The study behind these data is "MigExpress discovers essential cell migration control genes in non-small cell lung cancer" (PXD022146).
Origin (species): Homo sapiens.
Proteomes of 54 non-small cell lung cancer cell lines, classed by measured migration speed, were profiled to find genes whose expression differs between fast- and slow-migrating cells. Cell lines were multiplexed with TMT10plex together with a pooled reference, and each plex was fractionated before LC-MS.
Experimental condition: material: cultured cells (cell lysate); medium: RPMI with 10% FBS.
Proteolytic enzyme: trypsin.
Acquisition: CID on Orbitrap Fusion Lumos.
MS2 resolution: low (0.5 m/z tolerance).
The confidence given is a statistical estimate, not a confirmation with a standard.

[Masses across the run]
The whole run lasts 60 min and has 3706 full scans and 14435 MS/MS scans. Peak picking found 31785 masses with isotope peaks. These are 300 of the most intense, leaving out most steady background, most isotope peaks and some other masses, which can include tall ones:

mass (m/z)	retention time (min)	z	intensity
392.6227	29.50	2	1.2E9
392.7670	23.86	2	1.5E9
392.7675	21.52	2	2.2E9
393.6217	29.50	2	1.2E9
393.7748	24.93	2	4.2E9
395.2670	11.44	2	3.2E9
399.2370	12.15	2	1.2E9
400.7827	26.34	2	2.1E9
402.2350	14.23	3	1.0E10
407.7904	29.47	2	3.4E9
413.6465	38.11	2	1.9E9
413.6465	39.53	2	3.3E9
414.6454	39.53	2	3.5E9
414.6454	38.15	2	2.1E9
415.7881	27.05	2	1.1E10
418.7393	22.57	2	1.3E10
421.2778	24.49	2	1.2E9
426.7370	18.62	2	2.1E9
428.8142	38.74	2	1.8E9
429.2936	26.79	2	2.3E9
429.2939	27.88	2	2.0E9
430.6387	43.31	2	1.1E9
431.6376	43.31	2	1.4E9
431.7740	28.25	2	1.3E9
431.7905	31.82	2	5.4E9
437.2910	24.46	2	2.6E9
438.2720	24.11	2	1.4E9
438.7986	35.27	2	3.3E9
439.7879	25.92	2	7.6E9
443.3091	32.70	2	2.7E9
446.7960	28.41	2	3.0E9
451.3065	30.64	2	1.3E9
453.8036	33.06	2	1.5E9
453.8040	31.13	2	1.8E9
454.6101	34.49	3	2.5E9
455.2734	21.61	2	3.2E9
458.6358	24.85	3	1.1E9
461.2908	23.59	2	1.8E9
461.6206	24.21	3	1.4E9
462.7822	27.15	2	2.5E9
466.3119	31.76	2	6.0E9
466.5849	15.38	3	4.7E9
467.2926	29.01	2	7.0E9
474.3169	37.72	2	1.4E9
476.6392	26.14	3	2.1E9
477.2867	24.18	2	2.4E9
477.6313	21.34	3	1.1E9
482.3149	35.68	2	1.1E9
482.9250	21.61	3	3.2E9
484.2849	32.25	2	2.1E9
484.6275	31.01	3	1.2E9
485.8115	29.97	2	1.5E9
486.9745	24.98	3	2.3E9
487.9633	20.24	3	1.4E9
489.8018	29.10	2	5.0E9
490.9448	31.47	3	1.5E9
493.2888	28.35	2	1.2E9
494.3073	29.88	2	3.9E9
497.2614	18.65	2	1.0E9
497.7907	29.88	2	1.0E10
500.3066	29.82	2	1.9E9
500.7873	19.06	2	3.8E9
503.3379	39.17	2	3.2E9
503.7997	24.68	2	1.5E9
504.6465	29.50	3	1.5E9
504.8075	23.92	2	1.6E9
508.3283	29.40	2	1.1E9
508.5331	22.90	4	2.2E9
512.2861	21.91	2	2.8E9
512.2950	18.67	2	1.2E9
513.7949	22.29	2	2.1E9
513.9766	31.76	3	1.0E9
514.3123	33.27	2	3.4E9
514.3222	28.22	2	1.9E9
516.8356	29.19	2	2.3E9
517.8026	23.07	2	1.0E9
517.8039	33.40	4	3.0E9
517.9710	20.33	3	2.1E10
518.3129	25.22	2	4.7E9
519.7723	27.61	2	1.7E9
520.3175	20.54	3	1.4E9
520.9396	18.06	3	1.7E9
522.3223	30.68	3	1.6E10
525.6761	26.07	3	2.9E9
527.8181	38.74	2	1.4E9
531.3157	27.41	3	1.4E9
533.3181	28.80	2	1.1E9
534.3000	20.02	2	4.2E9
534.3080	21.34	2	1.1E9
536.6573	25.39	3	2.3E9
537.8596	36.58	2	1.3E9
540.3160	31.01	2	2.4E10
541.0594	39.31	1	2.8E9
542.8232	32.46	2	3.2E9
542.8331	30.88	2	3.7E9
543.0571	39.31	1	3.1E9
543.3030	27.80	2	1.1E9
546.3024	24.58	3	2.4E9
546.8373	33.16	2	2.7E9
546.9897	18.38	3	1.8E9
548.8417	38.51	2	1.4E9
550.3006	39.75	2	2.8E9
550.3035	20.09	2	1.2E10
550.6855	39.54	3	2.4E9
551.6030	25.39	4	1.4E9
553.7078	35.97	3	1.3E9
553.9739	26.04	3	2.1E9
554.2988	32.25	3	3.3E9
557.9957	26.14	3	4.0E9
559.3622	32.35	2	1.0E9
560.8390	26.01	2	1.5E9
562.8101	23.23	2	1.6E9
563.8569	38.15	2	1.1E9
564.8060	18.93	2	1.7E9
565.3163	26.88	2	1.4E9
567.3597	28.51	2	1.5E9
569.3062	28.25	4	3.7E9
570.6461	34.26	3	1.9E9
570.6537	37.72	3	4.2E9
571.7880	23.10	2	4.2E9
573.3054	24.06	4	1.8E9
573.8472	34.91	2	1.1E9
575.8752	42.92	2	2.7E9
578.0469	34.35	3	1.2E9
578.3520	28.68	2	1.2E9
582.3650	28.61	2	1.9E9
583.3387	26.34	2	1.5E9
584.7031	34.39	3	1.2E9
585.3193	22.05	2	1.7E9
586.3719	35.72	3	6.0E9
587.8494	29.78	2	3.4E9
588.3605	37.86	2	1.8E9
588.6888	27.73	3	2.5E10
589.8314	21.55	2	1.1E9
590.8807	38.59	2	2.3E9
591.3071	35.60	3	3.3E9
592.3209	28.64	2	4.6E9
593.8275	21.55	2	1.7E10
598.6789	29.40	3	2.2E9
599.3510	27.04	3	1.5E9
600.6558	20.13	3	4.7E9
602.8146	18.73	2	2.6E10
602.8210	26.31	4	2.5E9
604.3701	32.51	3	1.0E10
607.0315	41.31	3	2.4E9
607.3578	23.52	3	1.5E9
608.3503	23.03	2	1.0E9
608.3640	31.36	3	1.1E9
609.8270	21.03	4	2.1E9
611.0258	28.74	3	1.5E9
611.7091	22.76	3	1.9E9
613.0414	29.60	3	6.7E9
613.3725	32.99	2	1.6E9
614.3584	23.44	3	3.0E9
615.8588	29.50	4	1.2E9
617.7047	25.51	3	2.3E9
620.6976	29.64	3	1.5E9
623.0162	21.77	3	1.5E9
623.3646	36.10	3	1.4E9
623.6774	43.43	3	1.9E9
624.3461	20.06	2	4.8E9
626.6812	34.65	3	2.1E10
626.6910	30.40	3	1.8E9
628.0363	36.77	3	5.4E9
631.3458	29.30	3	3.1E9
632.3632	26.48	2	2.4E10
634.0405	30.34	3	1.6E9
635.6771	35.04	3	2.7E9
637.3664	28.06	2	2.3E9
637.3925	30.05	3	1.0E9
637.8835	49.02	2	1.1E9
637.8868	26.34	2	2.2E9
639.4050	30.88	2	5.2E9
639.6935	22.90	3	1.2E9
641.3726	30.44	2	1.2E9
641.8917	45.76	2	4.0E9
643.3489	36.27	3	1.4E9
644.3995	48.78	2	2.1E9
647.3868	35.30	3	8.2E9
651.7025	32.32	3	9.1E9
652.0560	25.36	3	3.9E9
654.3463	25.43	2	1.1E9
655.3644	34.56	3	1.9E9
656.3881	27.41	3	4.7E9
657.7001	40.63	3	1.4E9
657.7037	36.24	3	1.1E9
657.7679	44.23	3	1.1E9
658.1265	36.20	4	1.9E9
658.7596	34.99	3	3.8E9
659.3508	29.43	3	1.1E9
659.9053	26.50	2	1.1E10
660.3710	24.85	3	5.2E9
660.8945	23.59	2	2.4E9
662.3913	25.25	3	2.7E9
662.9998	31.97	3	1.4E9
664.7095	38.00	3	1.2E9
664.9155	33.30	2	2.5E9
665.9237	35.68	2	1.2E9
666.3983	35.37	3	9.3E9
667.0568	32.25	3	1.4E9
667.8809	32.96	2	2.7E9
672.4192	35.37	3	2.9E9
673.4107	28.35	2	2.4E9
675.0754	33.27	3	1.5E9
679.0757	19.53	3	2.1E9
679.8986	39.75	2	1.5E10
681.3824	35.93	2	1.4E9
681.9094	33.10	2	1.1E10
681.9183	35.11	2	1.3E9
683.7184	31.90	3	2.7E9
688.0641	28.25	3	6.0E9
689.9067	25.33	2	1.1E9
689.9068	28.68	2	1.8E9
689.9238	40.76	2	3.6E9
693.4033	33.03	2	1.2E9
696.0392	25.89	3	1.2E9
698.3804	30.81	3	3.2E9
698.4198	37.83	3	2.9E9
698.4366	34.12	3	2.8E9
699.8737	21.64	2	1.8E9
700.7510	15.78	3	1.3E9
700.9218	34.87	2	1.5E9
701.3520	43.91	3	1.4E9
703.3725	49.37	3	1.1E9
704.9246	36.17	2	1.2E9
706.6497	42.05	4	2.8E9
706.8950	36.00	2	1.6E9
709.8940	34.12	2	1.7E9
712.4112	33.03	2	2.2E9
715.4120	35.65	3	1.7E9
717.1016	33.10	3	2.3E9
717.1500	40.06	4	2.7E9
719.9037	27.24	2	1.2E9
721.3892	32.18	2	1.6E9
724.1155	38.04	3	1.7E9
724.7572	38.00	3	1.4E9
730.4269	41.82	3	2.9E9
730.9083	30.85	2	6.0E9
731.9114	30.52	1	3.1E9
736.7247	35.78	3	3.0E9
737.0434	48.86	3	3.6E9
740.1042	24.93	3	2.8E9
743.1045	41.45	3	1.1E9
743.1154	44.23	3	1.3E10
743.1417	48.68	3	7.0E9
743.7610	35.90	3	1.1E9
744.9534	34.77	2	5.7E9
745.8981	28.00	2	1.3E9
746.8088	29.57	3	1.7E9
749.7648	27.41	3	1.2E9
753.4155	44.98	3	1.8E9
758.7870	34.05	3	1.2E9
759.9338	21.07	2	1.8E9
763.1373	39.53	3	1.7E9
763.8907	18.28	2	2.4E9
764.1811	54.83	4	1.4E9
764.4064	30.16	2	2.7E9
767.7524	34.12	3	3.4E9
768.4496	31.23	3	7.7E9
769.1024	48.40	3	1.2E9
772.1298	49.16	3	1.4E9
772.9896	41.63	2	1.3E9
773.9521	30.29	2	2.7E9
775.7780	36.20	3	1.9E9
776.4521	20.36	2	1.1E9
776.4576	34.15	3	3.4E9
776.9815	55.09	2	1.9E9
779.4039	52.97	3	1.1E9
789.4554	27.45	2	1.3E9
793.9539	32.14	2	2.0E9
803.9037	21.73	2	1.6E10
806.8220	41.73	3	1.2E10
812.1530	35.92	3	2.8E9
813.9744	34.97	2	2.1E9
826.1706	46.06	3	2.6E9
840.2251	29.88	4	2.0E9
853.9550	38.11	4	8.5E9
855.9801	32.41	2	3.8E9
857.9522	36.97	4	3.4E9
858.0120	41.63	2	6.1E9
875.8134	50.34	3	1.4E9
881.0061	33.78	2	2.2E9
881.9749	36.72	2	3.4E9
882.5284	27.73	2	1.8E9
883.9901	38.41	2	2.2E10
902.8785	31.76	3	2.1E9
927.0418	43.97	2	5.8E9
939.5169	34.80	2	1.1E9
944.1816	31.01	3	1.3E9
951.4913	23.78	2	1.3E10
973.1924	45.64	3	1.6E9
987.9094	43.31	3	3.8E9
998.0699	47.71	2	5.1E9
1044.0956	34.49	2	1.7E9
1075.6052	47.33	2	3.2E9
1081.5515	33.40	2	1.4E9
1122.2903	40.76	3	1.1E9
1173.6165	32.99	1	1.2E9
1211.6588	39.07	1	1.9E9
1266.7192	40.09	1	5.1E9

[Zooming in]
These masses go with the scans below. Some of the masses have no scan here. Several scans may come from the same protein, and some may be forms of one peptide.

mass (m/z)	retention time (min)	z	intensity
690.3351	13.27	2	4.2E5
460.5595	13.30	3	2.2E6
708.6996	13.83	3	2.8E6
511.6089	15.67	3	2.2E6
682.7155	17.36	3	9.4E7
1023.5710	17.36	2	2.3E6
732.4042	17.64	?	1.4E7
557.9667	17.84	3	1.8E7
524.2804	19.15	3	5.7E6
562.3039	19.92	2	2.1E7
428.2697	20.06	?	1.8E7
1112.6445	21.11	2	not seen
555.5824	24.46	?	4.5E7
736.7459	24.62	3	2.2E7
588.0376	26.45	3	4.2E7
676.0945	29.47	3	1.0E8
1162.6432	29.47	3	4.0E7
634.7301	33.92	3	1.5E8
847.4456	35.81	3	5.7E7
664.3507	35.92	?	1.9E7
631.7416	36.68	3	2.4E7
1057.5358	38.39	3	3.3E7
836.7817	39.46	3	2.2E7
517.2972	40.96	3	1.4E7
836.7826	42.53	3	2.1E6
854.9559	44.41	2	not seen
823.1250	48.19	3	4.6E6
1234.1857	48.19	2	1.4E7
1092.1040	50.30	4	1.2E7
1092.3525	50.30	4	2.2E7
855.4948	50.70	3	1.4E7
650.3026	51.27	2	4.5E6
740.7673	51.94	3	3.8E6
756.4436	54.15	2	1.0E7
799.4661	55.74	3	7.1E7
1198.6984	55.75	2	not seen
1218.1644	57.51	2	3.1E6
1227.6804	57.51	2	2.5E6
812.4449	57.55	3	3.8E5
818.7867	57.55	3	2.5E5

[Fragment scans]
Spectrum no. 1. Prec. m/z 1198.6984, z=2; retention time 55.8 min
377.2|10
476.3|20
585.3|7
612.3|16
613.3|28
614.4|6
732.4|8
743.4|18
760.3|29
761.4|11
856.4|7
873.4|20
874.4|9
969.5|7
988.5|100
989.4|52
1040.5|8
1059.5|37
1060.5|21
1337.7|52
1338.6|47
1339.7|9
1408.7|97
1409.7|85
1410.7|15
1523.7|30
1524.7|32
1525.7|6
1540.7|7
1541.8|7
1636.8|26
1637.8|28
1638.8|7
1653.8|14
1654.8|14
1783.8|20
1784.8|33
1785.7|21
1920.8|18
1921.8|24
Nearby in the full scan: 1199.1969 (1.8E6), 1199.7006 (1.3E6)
Putative peptide: (+229.16)-FVHFIDAPSLALIMPIVQR (near certain)
Peaks accounted for: b1 = 377.2, b2 = 476.3, a3 = 585.3, y5 = 612.3, b3 = 613.3, b3 M+1 = 614.4, a4 = 732.4, y6 = 743.4, b4 = 760.3, b4 M+1 = 761.4, y7 = 856.4, b5 = 873.4, b5 M+1 = 874.4, y8 = 969.5, b6 = 988.5, b6 M+1 = 989.4, y9 = 1040.5, b7 = 1059.5, b7 M+1 = 1060.5, y12 = 1337.7, y12 M+1 = 1338.6, y13 = 1408.7, y13 M+1 = 1409.7, y14 = 1523.7, y14 M+1 = 1524.7, b12 = 1540.7, b12 M+1 = 1541.8, y15 = 1636.8, y15 M+1 = 1637.8, b13 = 1653.8, b13 M+1 = 1654.8, y16 = 1783.8, b14 = 1784.8, b14 M+1 = 1785.7, y17 = 1920.8, y17 M+1 = 1921.8

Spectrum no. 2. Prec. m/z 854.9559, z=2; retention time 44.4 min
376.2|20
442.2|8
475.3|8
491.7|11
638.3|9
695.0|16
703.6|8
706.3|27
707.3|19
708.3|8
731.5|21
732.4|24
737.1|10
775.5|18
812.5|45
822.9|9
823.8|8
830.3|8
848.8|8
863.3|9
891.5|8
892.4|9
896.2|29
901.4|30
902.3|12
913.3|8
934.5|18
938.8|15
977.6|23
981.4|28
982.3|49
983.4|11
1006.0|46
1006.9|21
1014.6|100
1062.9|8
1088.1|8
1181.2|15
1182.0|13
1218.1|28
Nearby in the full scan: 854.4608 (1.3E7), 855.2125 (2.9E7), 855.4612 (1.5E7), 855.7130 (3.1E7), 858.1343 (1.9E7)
Putative peptide: unknown

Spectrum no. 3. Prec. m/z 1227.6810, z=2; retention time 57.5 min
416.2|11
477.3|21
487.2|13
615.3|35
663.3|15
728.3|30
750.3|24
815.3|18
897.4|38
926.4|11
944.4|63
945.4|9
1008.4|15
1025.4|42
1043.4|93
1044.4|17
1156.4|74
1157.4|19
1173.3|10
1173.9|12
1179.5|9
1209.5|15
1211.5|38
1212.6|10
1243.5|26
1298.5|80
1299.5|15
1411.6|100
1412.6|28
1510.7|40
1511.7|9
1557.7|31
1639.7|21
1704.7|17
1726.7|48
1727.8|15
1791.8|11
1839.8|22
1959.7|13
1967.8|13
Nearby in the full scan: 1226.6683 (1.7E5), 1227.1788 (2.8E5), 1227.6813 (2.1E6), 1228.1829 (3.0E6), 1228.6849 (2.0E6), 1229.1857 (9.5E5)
Putative peptide: (+229.16)-WAQLSEVLSWQFSSVTK(+229.16) (near certain)
Peaks accounted for: b1 = 416.2, y2 = 477.3, b2 = 487.2, b3 = 615.3, y4 = 663.3, b4 = 728.3, y5 = 750.3, b5 = 815.3, y6 = 897.4, b6-H2O = 926.4, b6 = 944.4, b6 M+1 = 945.4, y7-NH3 = 1008.4, y7 = 1025.4, b7 = 1043.4, b7 M+1 = 1044.4, b8 = 1156.4, b8 M+1 = 1157.4, y8 = 1211.5, y8 M+1 = 1212.6, b9 = 1243.5, y9 = 1298.5, y9 M+1 = 1299.5, y10 = 1411.6, y11 = 1510.7, y11 M+1 = 1511.7, b11 = 1557.7, y12 = 1639.7, b12 = 1704.7, y13 = 1726.7, y13 M+1 = 1727.8, b13 = 1791.8, y14 = 1839.8, y15 = 1967.8

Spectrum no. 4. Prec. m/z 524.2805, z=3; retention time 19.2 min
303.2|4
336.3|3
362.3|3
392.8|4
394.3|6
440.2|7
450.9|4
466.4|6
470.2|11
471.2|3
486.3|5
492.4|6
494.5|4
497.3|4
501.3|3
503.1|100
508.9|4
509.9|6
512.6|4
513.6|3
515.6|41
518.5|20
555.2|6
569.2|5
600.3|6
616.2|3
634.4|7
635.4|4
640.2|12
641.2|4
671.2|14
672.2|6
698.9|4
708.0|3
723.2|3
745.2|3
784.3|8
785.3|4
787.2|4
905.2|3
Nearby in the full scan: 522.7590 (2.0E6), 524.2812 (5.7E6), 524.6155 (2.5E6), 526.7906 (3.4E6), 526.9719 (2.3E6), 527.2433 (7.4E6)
Putative peptide: (+229.16)-QLEALM(+15.99)AEHQR (near certain)
Peaks accounted for: y2 = 303.2, b5 2+ = 392.8, y3 = 440.2, prec-H2O 3+ = 518.5, y4 = 569.2, b3 = 600.3, y5 = 640.2, y5 M+1 = 641.2, b4 = 671.2, b4 M+1 = 672.2, b10 2+ = 698.9, b5 = 784.3, b5 M+1 = 785.3, y6 = 787.2

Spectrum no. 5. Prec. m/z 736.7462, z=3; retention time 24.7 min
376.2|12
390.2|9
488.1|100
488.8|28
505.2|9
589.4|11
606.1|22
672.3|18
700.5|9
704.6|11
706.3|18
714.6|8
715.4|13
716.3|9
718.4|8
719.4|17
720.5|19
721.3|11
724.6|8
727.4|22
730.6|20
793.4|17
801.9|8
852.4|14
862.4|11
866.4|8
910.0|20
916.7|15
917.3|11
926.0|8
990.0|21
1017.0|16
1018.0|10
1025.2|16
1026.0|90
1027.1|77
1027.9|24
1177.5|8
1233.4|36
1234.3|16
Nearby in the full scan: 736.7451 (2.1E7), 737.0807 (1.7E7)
Putative peptide: (+229.16)-C(+57.02)SEQPSISDIK(+229.16)EK(+229.16) (near certain)
Peaks accounted for: y1 = 376.2, b1 = 390.2, y4 2+ or y2-NH3 = 488.1, y2 = 505.2, y6 2+ = 589.4, b3 = 606.1, prec-H2O 3+ = 730.6, y10 2+ = 801.9, b11 2+ = 852.4, y3 = 862.4, y11 2+ = 866.4, y12 2+ = 910.0, b12 2+ = 916.7, y6 = 1177.5, b9 = 1233.4, b9 M+1 = 1234.3

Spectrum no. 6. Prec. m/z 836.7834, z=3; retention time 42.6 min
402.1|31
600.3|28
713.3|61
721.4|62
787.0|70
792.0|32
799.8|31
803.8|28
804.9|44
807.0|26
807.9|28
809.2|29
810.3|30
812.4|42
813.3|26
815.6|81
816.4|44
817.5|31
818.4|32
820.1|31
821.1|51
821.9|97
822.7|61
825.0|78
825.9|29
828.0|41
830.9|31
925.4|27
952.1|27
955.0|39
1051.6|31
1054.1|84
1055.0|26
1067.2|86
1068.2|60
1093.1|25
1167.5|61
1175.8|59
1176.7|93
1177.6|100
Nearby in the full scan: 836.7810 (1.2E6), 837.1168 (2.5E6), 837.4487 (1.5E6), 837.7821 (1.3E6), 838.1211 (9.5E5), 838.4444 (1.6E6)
Putative peptide: (+229.16)-GDVVIVLTGW(+15.99)RPGSGFTNTMR (long shot)
Peaks accounted for: b2 = 402.1, b4 = 600.3, b5 or y12 2+ = 713.3, b11 2+ = 721.4, y7-NH3 = 809.2, b6 = 812.4, b6 M+1 = 813.3, prec-H2O 3+ = 830.9, b7 = 925.4, y17 2+ = 955.0, b18 2+ = 1051.6, y19 2+ = 1054.1, y10 = 1067.2, y10 M+1 = 1068.2, b19-H2O 2+ = 1093.1, b20 2+ = 1167.5

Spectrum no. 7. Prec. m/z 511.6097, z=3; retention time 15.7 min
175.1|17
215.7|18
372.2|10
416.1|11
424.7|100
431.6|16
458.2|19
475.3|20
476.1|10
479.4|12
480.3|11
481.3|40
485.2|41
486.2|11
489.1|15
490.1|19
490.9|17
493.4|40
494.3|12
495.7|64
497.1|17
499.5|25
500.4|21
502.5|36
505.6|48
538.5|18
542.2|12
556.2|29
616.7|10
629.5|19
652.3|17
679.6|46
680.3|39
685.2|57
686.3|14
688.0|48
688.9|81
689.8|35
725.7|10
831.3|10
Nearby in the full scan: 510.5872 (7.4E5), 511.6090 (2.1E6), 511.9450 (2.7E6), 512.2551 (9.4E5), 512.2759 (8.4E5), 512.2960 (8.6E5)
Putative peptide: (+229.16)-AAIAEC(+57.02)EEVRR (near certain)
Peaks accounted for: y1 = 175.1, y3 2+ = 215.7, b2 = 372.2, y6 2+ = 424.7, b3 = 485.2, b3 M+1 = 486.2, y7 2+ = 489.1, prec-H2O 3+ = 505.6, y4-NH3 = 542.2, b4 = 556.2, y10 2+ = 616.7, b10 2+ = 679.6, b5 = 685.2, b5 M+1 = 686.3, y6-NH3 = 831.3

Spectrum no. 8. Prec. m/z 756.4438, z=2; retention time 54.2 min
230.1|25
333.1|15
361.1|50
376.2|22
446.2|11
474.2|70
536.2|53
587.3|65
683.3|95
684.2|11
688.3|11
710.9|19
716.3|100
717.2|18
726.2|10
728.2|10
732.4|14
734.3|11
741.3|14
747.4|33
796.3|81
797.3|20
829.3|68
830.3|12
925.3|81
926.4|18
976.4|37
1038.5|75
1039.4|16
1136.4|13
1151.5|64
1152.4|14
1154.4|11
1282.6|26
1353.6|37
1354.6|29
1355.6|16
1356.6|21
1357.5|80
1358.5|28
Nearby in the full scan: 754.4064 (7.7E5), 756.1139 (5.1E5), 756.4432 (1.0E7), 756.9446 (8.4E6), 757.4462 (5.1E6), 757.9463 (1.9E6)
Putative peptide: (+229.16)-MLLELFC(+57.02)K(+229.16) (near certain)
Peaks accounted for: a1 = 333.1, b1 = 361.1, y1 = 376.2, a2 = 446.2, b2 = 474.2, y2 = 536.2, b3 = 587.3, y3 = 683.3, y3 M+1 = 684.2, a4 = 688.3, b4 = 716.3, b4 M+1 = 717.2, prec-H2O 2+ = 747.4, y4 = 796.3, y4 M+1 = 797.3, b5 = 829.3, b5 M+1 = 830.3, y5 = 925.3, y5 M+1 = 926.4, b6 = 976.4, y6 = 1038.5, y6 M+1 = 1039.4, b7 = 1136.4, y7 = 1151.5, y7 M+1 = 1152.4

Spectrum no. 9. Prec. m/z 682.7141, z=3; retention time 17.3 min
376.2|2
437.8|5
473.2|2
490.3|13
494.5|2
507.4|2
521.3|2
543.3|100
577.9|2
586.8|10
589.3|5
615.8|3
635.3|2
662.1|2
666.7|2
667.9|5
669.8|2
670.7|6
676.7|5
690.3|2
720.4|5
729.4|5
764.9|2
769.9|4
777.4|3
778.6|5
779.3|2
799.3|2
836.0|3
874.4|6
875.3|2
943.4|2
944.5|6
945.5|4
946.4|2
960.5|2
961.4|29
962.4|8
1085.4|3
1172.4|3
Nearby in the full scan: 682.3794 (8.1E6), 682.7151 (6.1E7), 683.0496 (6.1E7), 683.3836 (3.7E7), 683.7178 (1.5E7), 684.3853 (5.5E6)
Putative peptide: (+229.16)-LRESTPGDSPSTVNK(+229.16) (near certain)
Peaks accounted for: y6 2+ = 437.8, y2-NH3 = 473.2, y2 = 490.3, b8 2+ = 543.3, b9-H2O 2+ = 577.9, b9 2+ = 586.8, y3 = 589.3, y10 2+ = 615.8, b10 2+ = 635.3, prec-H2O 3+ = 676.7, b12-H2O 2+ = 720.4, b12 2+ = 729.4, b13-H2O 2+ = 769.9, y5 = 777.4, b14 2+ = 836.0, y6 = 874.4, y6 M+1 = 875.3, y7 = 961.4, y7 M+1 = 962.4, b8 = 1085.4, b9 = 1172.4

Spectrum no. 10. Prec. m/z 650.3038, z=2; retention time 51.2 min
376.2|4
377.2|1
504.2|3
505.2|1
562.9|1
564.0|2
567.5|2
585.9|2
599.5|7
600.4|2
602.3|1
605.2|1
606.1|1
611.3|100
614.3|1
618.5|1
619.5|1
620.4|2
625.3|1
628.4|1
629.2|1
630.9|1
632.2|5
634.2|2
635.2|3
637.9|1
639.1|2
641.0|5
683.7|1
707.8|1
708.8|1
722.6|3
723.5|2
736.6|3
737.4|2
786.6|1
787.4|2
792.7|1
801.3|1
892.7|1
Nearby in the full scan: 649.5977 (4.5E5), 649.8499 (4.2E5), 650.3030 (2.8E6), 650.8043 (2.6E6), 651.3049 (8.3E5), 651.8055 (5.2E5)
Putative peptide: not identified

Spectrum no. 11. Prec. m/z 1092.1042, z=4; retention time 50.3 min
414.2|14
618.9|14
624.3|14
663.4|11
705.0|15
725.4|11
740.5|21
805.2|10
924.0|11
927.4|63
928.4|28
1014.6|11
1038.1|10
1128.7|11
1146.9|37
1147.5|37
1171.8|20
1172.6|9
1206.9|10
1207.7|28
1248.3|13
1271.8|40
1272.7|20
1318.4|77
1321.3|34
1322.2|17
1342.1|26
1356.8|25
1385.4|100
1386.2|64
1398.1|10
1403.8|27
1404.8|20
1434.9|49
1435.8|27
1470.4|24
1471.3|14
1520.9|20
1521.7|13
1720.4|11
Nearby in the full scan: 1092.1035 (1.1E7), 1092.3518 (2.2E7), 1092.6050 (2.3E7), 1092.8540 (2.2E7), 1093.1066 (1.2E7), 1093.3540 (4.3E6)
Putative peptide: (+229.16)-LAPITSDPTEATAVGAVEASFK(+229.16)C(+57.02)C(+57.02)SGAIIVLTK(+229.16)SGR (very likely)
Peaks accounted for: b2 = 414.2, b4 = 624.3, b11 2+ or y11-H2O 2+ = 663.4, b5 = 725.4, y18 3+ = 805.2, y22 3+ = 924.0, b7 = 927.4, b7 M+1 = 928.4, y25 3+ = 1014.6, y26 3+ = 1038.1, y29 3+ = 1146.9, y17 2+ = 1171.8, y32 3+ = 1248.3, y19 2+ = 1271.8, y34 3+ = 1318.4, y20 2+ = 1321.3, y35 3+ = 1342.1, y21 2+ = 1356.8, y22 2+ = 1385.4, b35 3+ = 1398.1, y23 2+ = 1434.9, y24 2+ = 1470.4, y25 2+ = 1520.9, y29 2+ = 1720.4

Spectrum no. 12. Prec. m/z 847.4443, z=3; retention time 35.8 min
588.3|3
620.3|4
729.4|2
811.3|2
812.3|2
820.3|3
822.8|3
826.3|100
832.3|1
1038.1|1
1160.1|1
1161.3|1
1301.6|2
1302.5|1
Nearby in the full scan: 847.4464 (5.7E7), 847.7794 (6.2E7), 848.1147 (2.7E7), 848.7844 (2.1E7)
Putative peptide: (+229.16)-GDVVIVLTGW(+31.99)RPGSGFTNTM(+15.99)R (long shot); (+229.16)-GDVVIVLTGW(+31.99)RP(+15.99)GSGFTNTMR (long shot)
Peaks accounted for (best match): b10 = 1301.6, b10 M+1 = 1302.5

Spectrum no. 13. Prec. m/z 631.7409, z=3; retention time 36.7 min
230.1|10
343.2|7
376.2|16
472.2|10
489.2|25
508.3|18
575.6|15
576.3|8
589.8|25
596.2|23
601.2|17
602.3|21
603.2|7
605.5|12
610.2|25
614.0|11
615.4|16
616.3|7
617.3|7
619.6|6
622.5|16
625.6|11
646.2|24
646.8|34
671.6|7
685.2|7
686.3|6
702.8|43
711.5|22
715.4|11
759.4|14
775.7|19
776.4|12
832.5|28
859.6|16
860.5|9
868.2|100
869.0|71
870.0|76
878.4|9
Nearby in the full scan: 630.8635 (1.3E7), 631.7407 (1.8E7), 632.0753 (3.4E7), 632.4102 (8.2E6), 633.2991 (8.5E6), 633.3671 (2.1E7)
Putative peptide: (+229.16)-LEEGK(+229.16)YLILK(+229.16) (near certain)
Peaks accounted for: b1 = 343.2, y1 = 376.2, b2 = 472.2, y2 = 489.2, b5 2+ = 508.3, b6 2+ = 589.8, b3 = 601.2, y3 = 602.3, y3 M+1 = 603.2, b7 2+ = 646.2, b8 2+ = 702.8, y8 2+ = 711.5, y4 = 715.4, b9 2+ = 759.4, y9 2+ = 775.7, y5 = 878.4

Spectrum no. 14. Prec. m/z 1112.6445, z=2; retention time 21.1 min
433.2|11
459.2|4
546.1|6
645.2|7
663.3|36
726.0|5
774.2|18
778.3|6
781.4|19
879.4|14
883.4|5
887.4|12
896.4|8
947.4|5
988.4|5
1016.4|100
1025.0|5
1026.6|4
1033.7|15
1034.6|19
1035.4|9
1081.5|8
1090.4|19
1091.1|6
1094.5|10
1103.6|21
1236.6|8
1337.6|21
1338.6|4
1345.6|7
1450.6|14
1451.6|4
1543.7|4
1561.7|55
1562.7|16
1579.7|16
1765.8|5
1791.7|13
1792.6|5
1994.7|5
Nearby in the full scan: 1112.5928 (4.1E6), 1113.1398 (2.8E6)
Putative peptide: (+229.16)-TQSVEITK(+229.16)TDTEGK(+229.16) (near certain)
Peaks accounted for: y2 = 433.2, b2 = 459.2, b3 = 546.1, y4 = 663.3, y9 2+ = 726.0, b5 = 774.2, y5 = 778.3, b10 2+ or y10-H2O 2+ = 781.4, y6 = 879.4, y12 2+ = 883.4, b6 = 887.4, b12 2+ = 896.4, y13 2+ = 947.4, b7 = 988.4, prec-H2O 2+ = 1103.6, y7 = 1236.6, y8 = 1337.6, y8 M+1 = 1338.6, b8 = 1345.6, y9 = 1450.6, y9 M+1 = 1451.6, b10-H2O = 1543.7, b10 = 1561.7, y10 = 1579.7, y12 = 1765.8, b12 = 1791.7, b12 M+1 = 1792.6

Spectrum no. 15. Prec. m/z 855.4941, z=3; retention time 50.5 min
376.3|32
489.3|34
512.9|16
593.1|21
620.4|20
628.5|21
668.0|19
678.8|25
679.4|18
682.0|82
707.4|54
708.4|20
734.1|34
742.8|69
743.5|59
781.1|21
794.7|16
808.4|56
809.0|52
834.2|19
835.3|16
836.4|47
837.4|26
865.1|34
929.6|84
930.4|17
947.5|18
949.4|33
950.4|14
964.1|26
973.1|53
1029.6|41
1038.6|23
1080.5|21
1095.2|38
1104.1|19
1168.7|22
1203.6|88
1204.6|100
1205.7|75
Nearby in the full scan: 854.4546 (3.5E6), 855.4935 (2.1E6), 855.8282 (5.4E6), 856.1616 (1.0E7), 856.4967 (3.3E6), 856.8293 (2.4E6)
Putative peptide: (+229.16)-AGK(+229.16)PVIC(+57.02)ATQMLESMIK(+229.16) (near certain)
Peaks accounted for: y1 = 376.3, y2 = 489.3, b6 2+ = 512.9, b7 2+ = 593.1, y3 = 620.4, b8 2+ = 628.5, b9 2+ = 678.8, y4 = 707.4, y4 M+1 = 708.4, b10-H2O 2+ = 734.1, b10 2+ = 742.8, b11 2+ = 808.4, y5 = 836.4, y5 M+1 = 837.4, b12 2+ = 865.1, b13 2+ = 929.6, y6 = 949.4, y6 M+1 = 950.4, b14-H2O 2+ = 964.1, b14 2+ = 973.1, b15-H2O 2+ = 1029.6, b15 2+ = 1038.6, y7 = 1080.5, b16 2+ = 1095.2, y15 2+ = 1104.1

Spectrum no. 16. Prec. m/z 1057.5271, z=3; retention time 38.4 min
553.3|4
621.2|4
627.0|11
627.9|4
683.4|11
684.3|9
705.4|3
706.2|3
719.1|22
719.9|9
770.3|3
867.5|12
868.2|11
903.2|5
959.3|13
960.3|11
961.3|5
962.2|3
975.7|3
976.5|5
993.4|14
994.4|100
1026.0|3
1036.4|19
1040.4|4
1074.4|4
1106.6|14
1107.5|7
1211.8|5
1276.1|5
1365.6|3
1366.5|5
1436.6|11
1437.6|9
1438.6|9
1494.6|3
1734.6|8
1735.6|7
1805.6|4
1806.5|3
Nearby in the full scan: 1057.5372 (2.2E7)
Putative peptide: (+229.16)-K(+229.16)C(+57.02)GETAFIAPQ(+0.98)C(+57.02)EM(+15.99)IPIEWVC(+57.02)R (very likely)
Peaks accounted for: b6 2+ = 553.3, b7 2+ = 627.0, b8 2+ = 683.4, b9 2+ = 719.1, y13 2+ = 867.5, y7 = 959.3, b13 2+ = 976.5, b15 2+ = 1106.6, b17 2+ = 1211.8, b18 2+ = 1276.1, b8 = 1365.6, b9 = 1436.6, b9 M+1 = 1437.6, y13 = 1734.6, y13 M+1 = 1735.6, y14 = 1805.6, y14 M+1 = 1806.5

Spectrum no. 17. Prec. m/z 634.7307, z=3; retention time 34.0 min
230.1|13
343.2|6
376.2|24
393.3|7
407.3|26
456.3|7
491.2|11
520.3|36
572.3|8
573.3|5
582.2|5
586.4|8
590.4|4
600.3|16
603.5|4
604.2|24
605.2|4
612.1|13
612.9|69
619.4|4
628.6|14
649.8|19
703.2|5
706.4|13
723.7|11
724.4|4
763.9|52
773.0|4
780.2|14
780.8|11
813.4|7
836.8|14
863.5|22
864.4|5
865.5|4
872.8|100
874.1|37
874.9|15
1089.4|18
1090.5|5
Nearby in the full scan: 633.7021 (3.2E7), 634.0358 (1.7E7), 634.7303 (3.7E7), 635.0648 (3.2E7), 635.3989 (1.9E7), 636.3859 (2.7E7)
Putative peptide: (+229.16)-LLK(+229.16)PEC(+57.02)VLDK(+229.16) (near certain)
Peaks accounted for: b1 = 343.2, y1 = 376.2, b3 2+ = 407.3, b2 = 456.3, y2 = 491.2, b5 2+ = 520.3, y3-H2O = 586.4, b6 2+ = 600.3, y3 = 604.2, y3 M+1 = 605.2, prec-H2O 3+ = 628.6, b7 2+ = 649.8, y4 = 703.2, b8 2+ = 706.4, y8 2+ = 723.7, b9 2+ = 763.9, y9 2+ = 780.2, b3 = 813.4, y5 = 863.5, y5 M+1 = 864.4, y7 = 1089.4, y7 M+1 = 1090.5

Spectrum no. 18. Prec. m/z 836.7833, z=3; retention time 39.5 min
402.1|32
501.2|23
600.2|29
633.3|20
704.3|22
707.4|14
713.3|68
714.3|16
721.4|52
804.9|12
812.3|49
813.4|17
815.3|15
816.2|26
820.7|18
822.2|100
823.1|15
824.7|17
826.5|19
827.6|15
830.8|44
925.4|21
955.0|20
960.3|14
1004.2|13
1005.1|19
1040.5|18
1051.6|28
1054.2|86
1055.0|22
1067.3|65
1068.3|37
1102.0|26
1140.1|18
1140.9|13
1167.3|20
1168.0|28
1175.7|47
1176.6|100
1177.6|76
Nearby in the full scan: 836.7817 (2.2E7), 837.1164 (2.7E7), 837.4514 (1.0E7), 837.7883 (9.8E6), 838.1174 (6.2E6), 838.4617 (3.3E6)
Putative peptide: (+229.16)-GDVVIVLTGW(+15.99)RPGSGFTNTMR (likely)
Peaks accounted for: b2 = 402.1, b3 = 501.2, b4 = 600.2, y12-H2O 2+ = 704.3, b5 or y12 2+ = 713.3, b11 2+ = 721.4, b6 = 812.3, b6 M+1 = 813.4, prec-H2O 3+ = 830.8, b7 = 925.4, y17 2+ = 955.0, b18 2+ = 1051.6, y19 2+ = 1054.2, y10 = 1067.3, y10 M+1 = 1068.3, b19 2+ = 1102.0, b20 2+ = 1168.0

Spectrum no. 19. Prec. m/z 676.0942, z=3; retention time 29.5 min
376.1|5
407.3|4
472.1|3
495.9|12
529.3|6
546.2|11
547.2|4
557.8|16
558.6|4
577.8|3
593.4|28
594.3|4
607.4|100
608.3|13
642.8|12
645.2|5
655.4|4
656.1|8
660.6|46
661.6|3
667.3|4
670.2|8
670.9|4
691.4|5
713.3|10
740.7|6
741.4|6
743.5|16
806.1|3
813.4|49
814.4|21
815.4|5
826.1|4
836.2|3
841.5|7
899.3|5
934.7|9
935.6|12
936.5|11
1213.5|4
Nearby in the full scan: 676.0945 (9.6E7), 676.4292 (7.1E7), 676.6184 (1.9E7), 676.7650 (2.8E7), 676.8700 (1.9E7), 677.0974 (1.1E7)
Putative peptide: (+229.16)-DAGLK(+229.16)NGVPAVGLK(+229.16) (near certain)
Peaks accounted for: y1 = 376.1, y6 2+ = 407.3, y3 = 546.2, y3 M+1 = 547.2, b7 2+ = 557.8, b8 2+ = 607.4, y4 = 645.2, prec-H2O 3+ = 670.2, b10 2+ = 691.4, b11 2+ = 740.7, y12 2+ = 806.1, y6 = 813.4, y6 M+1 = 814.4, b13 2+ = 826.1, y13 2+ = 841.5, b8 = 1213.5

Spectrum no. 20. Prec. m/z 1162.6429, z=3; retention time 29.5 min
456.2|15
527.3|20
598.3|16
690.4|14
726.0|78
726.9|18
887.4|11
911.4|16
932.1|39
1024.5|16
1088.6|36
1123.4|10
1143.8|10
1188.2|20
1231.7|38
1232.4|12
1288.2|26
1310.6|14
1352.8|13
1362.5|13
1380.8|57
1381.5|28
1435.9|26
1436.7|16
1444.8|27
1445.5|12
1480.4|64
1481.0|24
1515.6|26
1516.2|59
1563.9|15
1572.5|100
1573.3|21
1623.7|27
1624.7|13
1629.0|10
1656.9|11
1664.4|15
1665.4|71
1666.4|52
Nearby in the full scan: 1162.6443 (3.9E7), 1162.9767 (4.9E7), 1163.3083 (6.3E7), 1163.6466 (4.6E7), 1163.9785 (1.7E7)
Putative peptide: (+229.16)-ILAAQGQLSAQGGAQPSVEAPAAPRPTATQLTR (very likely)
Peaks accounted for: b2 = 456.2, b3 = 527.3, b4 = 598.3, y13 2+ = 690.4, y14 2+ or y22 3+ = 726.0, y8 = 887.4, b7 = 911.4, y18 2+ = 932.1, b8 = 1024.5, y22 2+ = 1088.6, y24 2+ = 1188.2, y25 2+ = 1231.7, y26 2+ = 1288.2, b11 = 1310.6, y13-NH3 = 1362.5, y28 2+ = 1380.8, y29 2+ = 1444.8, y30 2+ = 1480.4, y31 2+ = 1516.2, y32 2+ = 1572.5, b15 = 1623.7, b15 M+1 = 1624.7

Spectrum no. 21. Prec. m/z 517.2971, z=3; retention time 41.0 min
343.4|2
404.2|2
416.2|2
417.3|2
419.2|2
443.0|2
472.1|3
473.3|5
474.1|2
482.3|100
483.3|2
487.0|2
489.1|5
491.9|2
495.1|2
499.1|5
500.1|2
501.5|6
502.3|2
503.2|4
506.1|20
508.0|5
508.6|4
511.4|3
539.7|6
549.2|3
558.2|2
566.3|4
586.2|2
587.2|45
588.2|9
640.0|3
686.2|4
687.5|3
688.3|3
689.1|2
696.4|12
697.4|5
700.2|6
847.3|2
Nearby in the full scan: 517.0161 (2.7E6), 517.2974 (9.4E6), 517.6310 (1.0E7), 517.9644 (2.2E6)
Putative peptide: (+229.16)-LEDLFQRFPR (near certain)
Peaks accounted for: y3 = 419.2, b2 = 472.1, y7 2+ = 482.3, y8 2+ = 539.7, b7 2+ = 566.3, b3 = 587.2, b3 M+1 = 588.2, b4 = 700.2, b5 = 847.3

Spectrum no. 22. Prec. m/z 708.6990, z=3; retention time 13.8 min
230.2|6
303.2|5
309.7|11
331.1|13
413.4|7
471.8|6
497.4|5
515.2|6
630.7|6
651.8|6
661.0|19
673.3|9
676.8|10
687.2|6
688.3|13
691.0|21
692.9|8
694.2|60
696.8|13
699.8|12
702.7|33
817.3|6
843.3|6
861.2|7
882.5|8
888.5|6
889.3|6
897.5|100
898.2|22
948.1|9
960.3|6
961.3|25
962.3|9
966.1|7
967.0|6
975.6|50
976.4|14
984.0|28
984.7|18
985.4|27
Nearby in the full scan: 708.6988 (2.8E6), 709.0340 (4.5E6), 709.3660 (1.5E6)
Putative peptide: (+229.16)-TPSSASTVSVGSSETRGER (very likely)
Peaks accounted for: a1 = 303.2, y5 2+ = 309.7, b1 = 331.1, b3-H2O = 497.4, b3 = 515.2, b5 = 673.3, prec-H2O 3+ = 702.7, y7-NH3 = 817.3, b7-H2O = 843.3, b7 = 861.2, b16 2+ = 882.5, y18-H2O 2+ = 888.5, y18 2+ = 897.5, y9-NH3 = 961.3, y9-NH3 M+1 = 962.3, b18 2+ = 975.6

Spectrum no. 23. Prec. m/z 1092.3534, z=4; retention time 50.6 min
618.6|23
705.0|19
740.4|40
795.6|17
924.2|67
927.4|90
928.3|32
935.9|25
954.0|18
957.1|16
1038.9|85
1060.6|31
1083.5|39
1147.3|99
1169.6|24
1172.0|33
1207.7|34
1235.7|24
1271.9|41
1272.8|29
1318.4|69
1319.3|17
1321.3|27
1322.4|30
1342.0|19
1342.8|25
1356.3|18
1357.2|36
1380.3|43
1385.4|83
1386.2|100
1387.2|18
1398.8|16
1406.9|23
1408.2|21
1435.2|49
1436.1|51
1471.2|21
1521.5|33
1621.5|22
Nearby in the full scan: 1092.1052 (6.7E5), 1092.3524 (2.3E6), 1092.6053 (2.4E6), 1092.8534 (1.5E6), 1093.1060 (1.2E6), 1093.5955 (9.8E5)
Putative peptide: (+229.16)-LAPITSDPTEATAVGAVEASFK(+229.16)C(+57.02)C(+57.02)SGAIIVLTK(+229.16)SGR via the M+1 peak (very likely)
Peaks accounted for: y22 3+ = 924.2, b7 = 927.4, b7 M+1 = 928.3, y23 3+ = 957.1, y29 3+ = 1147.3, y17 2+ = 1172.0, y18 2+ = 1207.7, y19 2+ = 1271.9, y34 3+ = 1318.4, y20 2+ = 1321.3, y35 3+ = 1342.0, y21 2+ = 1357.2, y22 2+ = 1385.4, a12 = 1398.8, y23 2+ = 1435.2

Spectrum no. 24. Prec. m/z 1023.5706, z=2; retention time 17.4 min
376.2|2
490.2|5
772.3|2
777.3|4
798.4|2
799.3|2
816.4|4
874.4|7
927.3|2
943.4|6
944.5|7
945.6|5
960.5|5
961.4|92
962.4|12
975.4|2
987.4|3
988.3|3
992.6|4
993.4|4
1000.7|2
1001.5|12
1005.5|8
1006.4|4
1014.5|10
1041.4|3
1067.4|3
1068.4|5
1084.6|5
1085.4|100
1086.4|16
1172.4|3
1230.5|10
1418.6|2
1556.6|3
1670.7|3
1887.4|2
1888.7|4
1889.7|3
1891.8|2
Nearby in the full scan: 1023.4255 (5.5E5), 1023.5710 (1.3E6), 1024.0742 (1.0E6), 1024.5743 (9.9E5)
The same neutral mass as scan 9, at another charge and at about the same time. Recurring here: that scan's b8, b9, y2, y5, y6 and y7.
Putative peptide: (+229.16)-LRESTPGDSPSTVNK(+229.16) (near certain)
Peaks accounted for: y1 = 376.2, y2 = 490.2, y5 = 777.3, b5-H2O = 798.4, b5-NH3 = 799.3, b5 = 816.4, y6 = 874.4, y7-H2O = 943.4, y7-NH3 = 944.5, y7-NH3 M+1 = 945.6, y7 = 961.4, y7 M+1 = 962.4, prec-H2O 2+ = 1014.5, b8-H2O = 1067.4, b8-NH3 = 1068.4, b8 = 1085.4, b8 M+1 = 1086.4, b9 = 1172.4, y10 = 1230.5, y12 = 1418.6, b13 = 1556.6, b14 = 1670.7

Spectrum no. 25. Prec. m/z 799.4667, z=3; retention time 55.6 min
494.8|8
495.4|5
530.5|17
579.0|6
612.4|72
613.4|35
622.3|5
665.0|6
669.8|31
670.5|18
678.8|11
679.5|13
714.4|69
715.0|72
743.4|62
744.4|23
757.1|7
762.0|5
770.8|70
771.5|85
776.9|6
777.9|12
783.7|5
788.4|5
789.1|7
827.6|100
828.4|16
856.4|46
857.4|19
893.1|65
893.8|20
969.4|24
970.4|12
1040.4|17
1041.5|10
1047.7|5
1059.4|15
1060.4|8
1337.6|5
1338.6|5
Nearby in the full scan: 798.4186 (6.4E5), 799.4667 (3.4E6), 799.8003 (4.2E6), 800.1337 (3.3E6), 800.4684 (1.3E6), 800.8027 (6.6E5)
Same neutral mass as scan 1, in a different charge state and at about the same time. Recurring here: that scan's b7, y5, y6, y7, y8, y9 and y12.
Putative peptide: (+229.16)-FVHFIDAPSLALIMPIVQR (near certain)
Peaks accounted for: b6 2+ = 494.8, b7 2+ = 530.5, b8 2+ = 579.0, y5 = 612.4, y5 M+1 = 613.4, b9 2+ = 622.3, y12 2+ or b10-H2O 2+ = 669.8, b10 2+ = 678.8, b11 2+ = 714.4, y6 = 743.4, y6 M+1 = 744.4, b12-H2O 2+ = 762.0, b12 2+ = 770.8, b13 2+ = 827.6, y7 = 856.4, y7 M+1 = 857.4, b14 2+ = 893.1, y8 = 969.4, y9 = 1040.4, b17 2+ = 1047.7, b7 = 1059.4, b7 M+1 = 1060.4, y12 = 1337.6

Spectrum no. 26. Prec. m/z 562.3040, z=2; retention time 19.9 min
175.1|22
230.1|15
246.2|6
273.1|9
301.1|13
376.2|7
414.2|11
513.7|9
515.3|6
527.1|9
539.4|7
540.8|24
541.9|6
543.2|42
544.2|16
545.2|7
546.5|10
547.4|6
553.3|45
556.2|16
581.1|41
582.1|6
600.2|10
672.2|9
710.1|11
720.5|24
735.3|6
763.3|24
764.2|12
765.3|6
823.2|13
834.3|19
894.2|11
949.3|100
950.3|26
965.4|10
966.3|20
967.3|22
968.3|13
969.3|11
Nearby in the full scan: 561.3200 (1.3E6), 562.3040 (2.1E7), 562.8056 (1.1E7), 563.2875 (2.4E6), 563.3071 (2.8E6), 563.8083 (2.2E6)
Putative peptide: (+229.16)-ALEGYADR (near certain)
Peaks accounted for: y1 = 175.1, a1 = 273.1, b1 = 301.1, b2 = 414.2, a3 = 515.3, b3 = 543.2, b3 M+1 = 544.2, prec-H2O 2+ = 553.3, y5 = 581.1, y5 M+1 = 582.1, b4 = 600.2, y6 = 710.1, a5 = 735.3, b5 = 763.3, b5 M+1 = 764.2, y7 = 823.2, b6 = 834.3, b7 = 949.3, b7 M+1 = 950.3

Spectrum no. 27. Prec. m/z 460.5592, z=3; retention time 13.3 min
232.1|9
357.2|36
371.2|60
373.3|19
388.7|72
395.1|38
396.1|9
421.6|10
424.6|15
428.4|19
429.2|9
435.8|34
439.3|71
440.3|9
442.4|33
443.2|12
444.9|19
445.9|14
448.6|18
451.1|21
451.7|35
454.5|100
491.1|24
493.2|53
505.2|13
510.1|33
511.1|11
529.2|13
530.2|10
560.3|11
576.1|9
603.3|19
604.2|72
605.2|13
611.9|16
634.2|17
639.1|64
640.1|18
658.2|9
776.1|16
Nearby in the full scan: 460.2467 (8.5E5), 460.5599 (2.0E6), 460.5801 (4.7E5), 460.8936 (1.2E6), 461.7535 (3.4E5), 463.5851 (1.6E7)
Putative peptide: (+229.16)-C(+57.02)TLHEDYGR (near certain)
Peaks accounted for: y2 = 232.1, b4 2+ = 371.2, y6 2+ = 388.7, y3 = 395.1, y3 M+1 = 396.1, b5 2+ = 435.8, prec-H2O 3+ = 454.5, b2 = 491.1, b6 2+ = 493.2, y4 = 510.1, y4 M+1 = 511.1, a3 = 576.1, b8 2+ = 603.3, b3 = 604.2, b3 M+1 = 605.2, y5 = 639.1, y5 M+1 = 640.1, y6 = 776.1

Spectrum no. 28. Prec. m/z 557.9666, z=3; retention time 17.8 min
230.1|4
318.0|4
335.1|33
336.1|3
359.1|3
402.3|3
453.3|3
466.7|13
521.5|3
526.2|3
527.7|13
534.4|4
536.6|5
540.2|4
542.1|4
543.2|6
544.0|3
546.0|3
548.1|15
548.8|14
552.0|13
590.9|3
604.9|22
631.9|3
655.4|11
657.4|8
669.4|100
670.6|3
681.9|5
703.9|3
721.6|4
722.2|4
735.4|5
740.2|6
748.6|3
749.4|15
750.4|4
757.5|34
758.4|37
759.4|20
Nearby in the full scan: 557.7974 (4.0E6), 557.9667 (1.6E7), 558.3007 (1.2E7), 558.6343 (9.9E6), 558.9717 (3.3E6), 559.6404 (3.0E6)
Putative peptide: (+229.16)-ESK(+229.16)EYLEC(+57.02)R (near certain)
Peaks accounted for: y2 = 335.1, b1 = 359.1, b4 2+ = 466.7, b5 2+ = 548.1, prec-H2O 3+ = 552.0, b6 2+ or y7-H2O 2+ = 604.9, y8 2+ = 657.4, b7 2+ = 669.4, b8 2+ = 749.4

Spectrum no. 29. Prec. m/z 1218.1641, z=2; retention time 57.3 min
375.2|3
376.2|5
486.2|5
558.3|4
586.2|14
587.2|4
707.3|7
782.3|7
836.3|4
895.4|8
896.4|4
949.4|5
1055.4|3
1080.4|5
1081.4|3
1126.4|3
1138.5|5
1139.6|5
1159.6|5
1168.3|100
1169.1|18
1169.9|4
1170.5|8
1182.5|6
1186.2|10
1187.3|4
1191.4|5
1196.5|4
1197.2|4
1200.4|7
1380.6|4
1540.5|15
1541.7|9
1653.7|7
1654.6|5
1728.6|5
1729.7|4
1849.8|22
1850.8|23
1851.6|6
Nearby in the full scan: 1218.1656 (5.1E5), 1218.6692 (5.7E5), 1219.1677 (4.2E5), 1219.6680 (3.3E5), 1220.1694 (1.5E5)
Against scan 15, this peptide measures about 129.15 Da lighter. The peaks in common include scan 15's y1, y4, y5, y6 and y7.
Putative peptide: (+229.16)-AGK(+100.02)PVIC(+57.02)ATQMLESMIK(+229.16) (very likely)
Peaks accounted for: y1 = 376.2, a3 = 558.3, b3 = 586.2, b3 M+1 = 587.2, y4 = 707.3, b5 = 782.3, y5 = 836.3, b6 = 895.4, b6 M+1 = 896.4, y6 = 949.4, b7 = 1055.4, y7 = 1080.4, y7 M+1 = 1081.4, b8 = 1126.4, y8-NH3 = 1191.4, y10 = 1380.6, y11 = 1540.5, y11 M+1 = 1541.7, y12 = 1653.7, y12 M+1 = 1654.6, b13 = 1728.6, b13 M+1 = 1729.7, y14 = 1849.8, y14 M+1 = 1850.8

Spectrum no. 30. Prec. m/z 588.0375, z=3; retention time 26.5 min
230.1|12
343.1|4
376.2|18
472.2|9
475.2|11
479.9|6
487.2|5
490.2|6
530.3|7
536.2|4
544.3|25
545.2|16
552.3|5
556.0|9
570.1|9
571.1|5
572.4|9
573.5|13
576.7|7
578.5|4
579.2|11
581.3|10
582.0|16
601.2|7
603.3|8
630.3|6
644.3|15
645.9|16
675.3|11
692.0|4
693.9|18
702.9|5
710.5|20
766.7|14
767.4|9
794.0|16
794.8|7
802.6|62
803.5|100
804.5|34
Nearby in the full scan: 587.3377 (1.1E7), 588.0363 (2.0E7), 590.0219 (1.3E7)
Putative peptide: (+229.16)-LEEK(+229.16)ESLVK(+229.16) (near certain)
Peaks accounted for: b1 = 343.1, y1 = 376.2, b2 = 472.2, y2 = 475.2, b4 2+ = 479.9, b5 2+ = 544.3, y6-H2O 2+ = 572.4, y6 2+ = 581.3, b3 = 601.2, b7 2+ = 644.3, y7 2+ = 645.9, y4 = 675.3, b8 2+ = 693.9, y8 2+ = 710.5

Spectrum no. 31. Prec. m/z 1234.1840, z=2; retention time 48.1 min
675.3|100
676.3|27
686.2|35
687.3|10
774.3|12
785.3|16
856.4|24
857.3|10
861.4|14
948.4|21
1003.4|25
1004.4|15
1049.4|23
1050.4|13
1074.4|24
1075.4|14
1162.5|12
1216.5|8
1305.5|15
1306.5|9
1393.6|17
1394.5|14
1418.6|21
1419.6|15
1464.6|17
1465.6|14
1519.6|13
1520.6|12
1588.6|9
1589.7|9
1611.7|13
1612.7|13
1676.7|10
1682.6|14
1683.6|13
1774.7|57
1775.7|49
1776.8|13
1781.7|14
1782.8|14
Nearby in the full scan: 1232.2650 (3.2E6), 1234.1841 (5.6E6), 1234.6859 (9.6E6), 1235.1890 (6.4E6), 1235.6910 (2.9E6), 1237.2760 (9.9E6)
Putative peptide: (+229.16)-VIEDVAFAC(+57.02)ALTSSVPTTK(+229.16) (near certain)
Peaks accounted for: y4 = 675.3, y4 M+1 = 676.3, b4 = 686.2, b4 M+1 = 687.3, y5 = 774.3, b5 = 785.3, b6 = 856.4, b6 M+1 = 857.3, y6 = 861.4, y7 = 948.4, b7 = 1003.4, b7 M+1 = 1004.4, y8 = 1049.4, y8 M+1 = 1050.4, b8 = 1074.4, b8 M+1 = 1075.4, y9 = 1162.5, y10-NH3 or b9-H2O = 1216.5, b10 = 1305.5, b10 M+1 = 1306.5, y11 = 1393.6, y11 M+1 = 1394.5, b11 = 1418.6, b11 M+1 = 1419.6, y12 = 1464.6, y12 M+1 = 1465.6, b12 = 1519.6, b12 M+1 = 1520.6, b13-H2O = 1588.6, y13 = 1611.7, y13 M+1 = 1612.7, y14 = 1682.6, y14 M+1 = 1683.6, b15-H2O = 1774.7, b15-H2O M+1 = 1775.7, y15 = 1781.7, y15 M+1 = 1782.8

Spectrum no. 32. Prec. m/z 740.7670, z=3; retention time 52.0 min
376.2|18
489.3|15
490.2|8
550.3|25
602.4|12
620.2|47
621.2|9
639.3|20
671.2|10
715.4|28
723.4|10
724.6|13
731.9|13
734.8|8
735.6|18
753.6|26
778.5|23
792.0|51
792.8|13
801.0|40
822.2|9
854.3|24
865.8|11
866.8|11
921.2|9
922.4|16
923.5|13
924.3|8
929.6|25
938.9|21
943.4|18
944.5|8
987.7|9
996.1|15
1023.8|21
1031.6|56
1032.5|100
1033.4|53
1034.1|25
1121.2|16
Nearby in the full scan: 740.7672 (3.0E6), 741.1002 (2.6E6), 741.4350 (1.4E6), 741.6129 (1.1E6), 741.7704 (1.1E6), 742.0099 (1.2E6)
Putative peptide: (+229.16)-NFEW(+15.99)VAERVELLLK(+229.16) (very likely)
Peaks accounted for: y1 = 376.2, y2 = 489.3, y7 2+ = 550.3, y3 = 602.4, b3 = 620.2, b3 M+1 = 621.2, b8 2+ = 639.3, y4 = 715.4, prec-H2O 3+ = 734.8, b10 2+ = 753.6, y11-H2O 2+ = 792.0, y11 2+ = 801.0, b4 = 822.2, y12 2+ = 865.8, b12 2+ = 866.8, b5 = 921.2, y13 2+ = 938.9, y6 = 943.4, y6 M+1 = 944.5, b7 = 1121.2

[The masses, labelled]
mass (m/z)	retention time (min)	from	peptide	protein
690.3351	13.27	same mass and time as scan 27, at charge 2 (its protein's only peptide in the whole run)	(+229.16)-C(+57.02)TLHEDYGR	LZTR1 (rests on one peptide)
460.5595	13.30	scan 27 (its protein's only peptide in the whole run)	(+229.16)-C(+57.02)TLHEDYGR	LZTR1 (rests on one peptide)
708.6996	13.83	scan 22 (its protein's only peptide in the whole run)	(+229.16)-TPSSASTVSVGSSETRGER	TP63 (rests on one peptide)
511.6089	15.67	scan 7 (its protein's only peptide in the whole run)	(+229.16)-AAIAEC(+57.02)EEVRR	POLR2M (rests on one peptide)
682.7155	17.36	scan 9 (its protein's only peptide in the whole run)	(+229.16)-LRESTPGDSPSTVNK(+229.16)	UBAP2 (rests on one peptide)
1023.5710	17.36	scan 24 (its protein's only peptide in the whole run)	(+229.16)-LRESTPGDSPSTVNK(+229.16)	UBAP2 (rests on one peptide)
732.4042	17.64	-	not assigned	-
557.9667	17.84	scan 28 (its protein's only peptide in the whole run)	(+229.16)-ESK(+229.16)EYLEC(+57.02)R	COX19 (rests on one peptide)
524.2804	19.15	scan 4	(+229.16)-QLEALM(+15.99)AEHQR	PCM1
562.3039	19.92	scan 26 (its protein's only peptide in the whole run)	(+229.16)-ALEGYADR	MAP4 (rests on one peptide)
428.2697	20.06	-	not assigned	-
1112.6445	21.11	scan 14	(+229.16)-TQSVEITK(+229.16)TDTEGK(+229.16)	CD2AP
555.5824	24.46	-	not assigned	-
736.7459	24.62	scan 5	(+229.16)-C(+57.02)SEQPSISDIK(+229.16)EK(+229.16)	HLTF
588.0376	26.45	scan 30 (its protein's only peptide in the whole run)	(+229.16)-LEEK(+229.16)ESLVK(+229.16)	CIP2A (rests on one peptide)
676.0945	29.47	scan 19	(+229.16)-DAGLK(+229.16)NGVPAVGLK(+229.16)	COPA
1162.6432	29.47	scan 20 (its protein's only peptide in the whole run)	(+229.16)-ILAAQGQLSAQGGAQPSVEAPAAPRPTATQLTR	SLC25A22 (rests on one peptide)
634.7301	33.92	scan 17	(+229.16)-LLK(+229.16)PEC(+57.02)VLDK(+229.16)	GCN1
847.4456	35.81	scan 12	(+229.16)-GDVVIVLTGW(+31.99)RPGSGFTNTM(+15.99)R (only a guess)	PKM, if the peptide is right
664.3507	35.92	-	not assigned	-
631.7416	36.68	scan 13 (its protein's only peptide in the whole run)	(+229.16)-LEEGK(+229.16)YLILK(+229.16)	EIF3D (rests on one peptide)
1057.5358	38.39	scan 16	(+229.16)-K(+229.16)C(+57.02)GETAFIAPQ(+0.98)C(+57.02)EM(+15.99)IPIEWVC(+57.02)R	PAICS
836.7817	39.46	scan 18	(+229.16)-GDVVIVLTGW(+15.99)RPGSGFTNTMR (uncertain)	PKM, if the peptide is right
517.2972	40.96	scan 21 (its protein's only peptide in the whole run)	(+229.16)-LEDLFQRFPR	GDPD3 (rests on one peptide)
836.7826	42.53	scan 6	(+229.16)-GDVVIVLTGW(+15.99)RPGSGFTNTMR (only a guess)	PKM, if the peptide is right
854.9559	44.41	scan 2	not assigned	-
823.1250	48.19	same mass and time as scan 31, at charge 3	(+229.16)-VIEDVAFAC(+57.02)ALTSSVPTTK(+229.16)	HLTF
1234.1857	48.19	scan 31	(+229.16)-VIEDVAFAC(+57.02)ALTSSVPTTK(+229.16)	HLTF
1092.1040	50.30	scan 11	(+229.16)-LAPITSDPTEATAVGAVEASFK(+229.16)C(+57.02)C(+57.02)SGAIIVLTK(+229.16)SGR	PKM
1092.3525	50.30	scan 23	(+229.16)-LAPITSDPTEATAVGAVEASFK(+229.16)C(+57.02)C(+57.02)SGAIIVLTK(+229.16)SGR via the M+1 peak	PKM
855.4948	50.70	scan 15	(+229.16)-AGK(+229.16)PVIC(+57.02)ATQMLESMIK(+229.16)	PKM
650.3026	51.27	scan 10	not assigned	-
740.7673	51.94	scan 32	(+229.16)-NFEW(+15.99)VAERVELLLK(+229.16)	PAICS
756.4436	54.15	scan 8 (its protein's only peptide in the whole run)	(+229.16)-MLLELFC(+57.02)K(+229.16)	GSTO2 (rests on one peptide)
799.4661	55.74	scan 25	(+229.16)-FVHFIDAPSLALIMPIVQR	GCN1
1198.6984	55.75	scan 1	(+229.16)-FVHFIDAPSLALIMPIVQR	GCN1
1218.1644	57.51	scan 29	(+229.16)-AGK(+100.02)PVIC(+57.02)ATQMLESMIK(+229.16)	PKM
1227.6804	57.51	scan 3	(+229.16)-WAQLSEVLSWQFSSVTK(+229.16)	STAT1
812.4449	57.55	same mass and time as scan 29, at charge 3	(+229.16)-AGK(+100.02)PVIC(+57.02)ATQMLESMIK(+229.16)	PKM
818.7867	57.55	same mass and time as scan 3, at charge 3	(+229.16)-WAQLSEVLSWQFSSVTK(+229.16)	STAT1

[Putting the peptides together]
- Scans 1, 17 and 25: 2 peptides of Stalled ribosome sensor GCN1 (GCN1, Q92616). These scans cover residues 927-936 and 1604-1622 of its 2671 residues.
- Scans 5 and 31: 2 peptides of Helicase-like transcription factor (HLTF, Q14527). These scans cover residues 360-372 and 434-452 of its 1009 residues.
- Scans 11, 15, 23 and 29: 2 peptides of Pyruvate kinase PKM (PKM, P14618). These scans cover residues 320-336 and 401-436 of its 531 residues. Scans 6, 12 and 18 may belong here too.
- Scans 16 and 32: 2 peptides of Bifunctional phosphoribosylaminoimidazole carboxylase/phosphoribosylaminoimidazole succinocarboxamide synthetase (PAICS, P22234). These scans cover residues 80-101 and 248-261 of its 425 residues.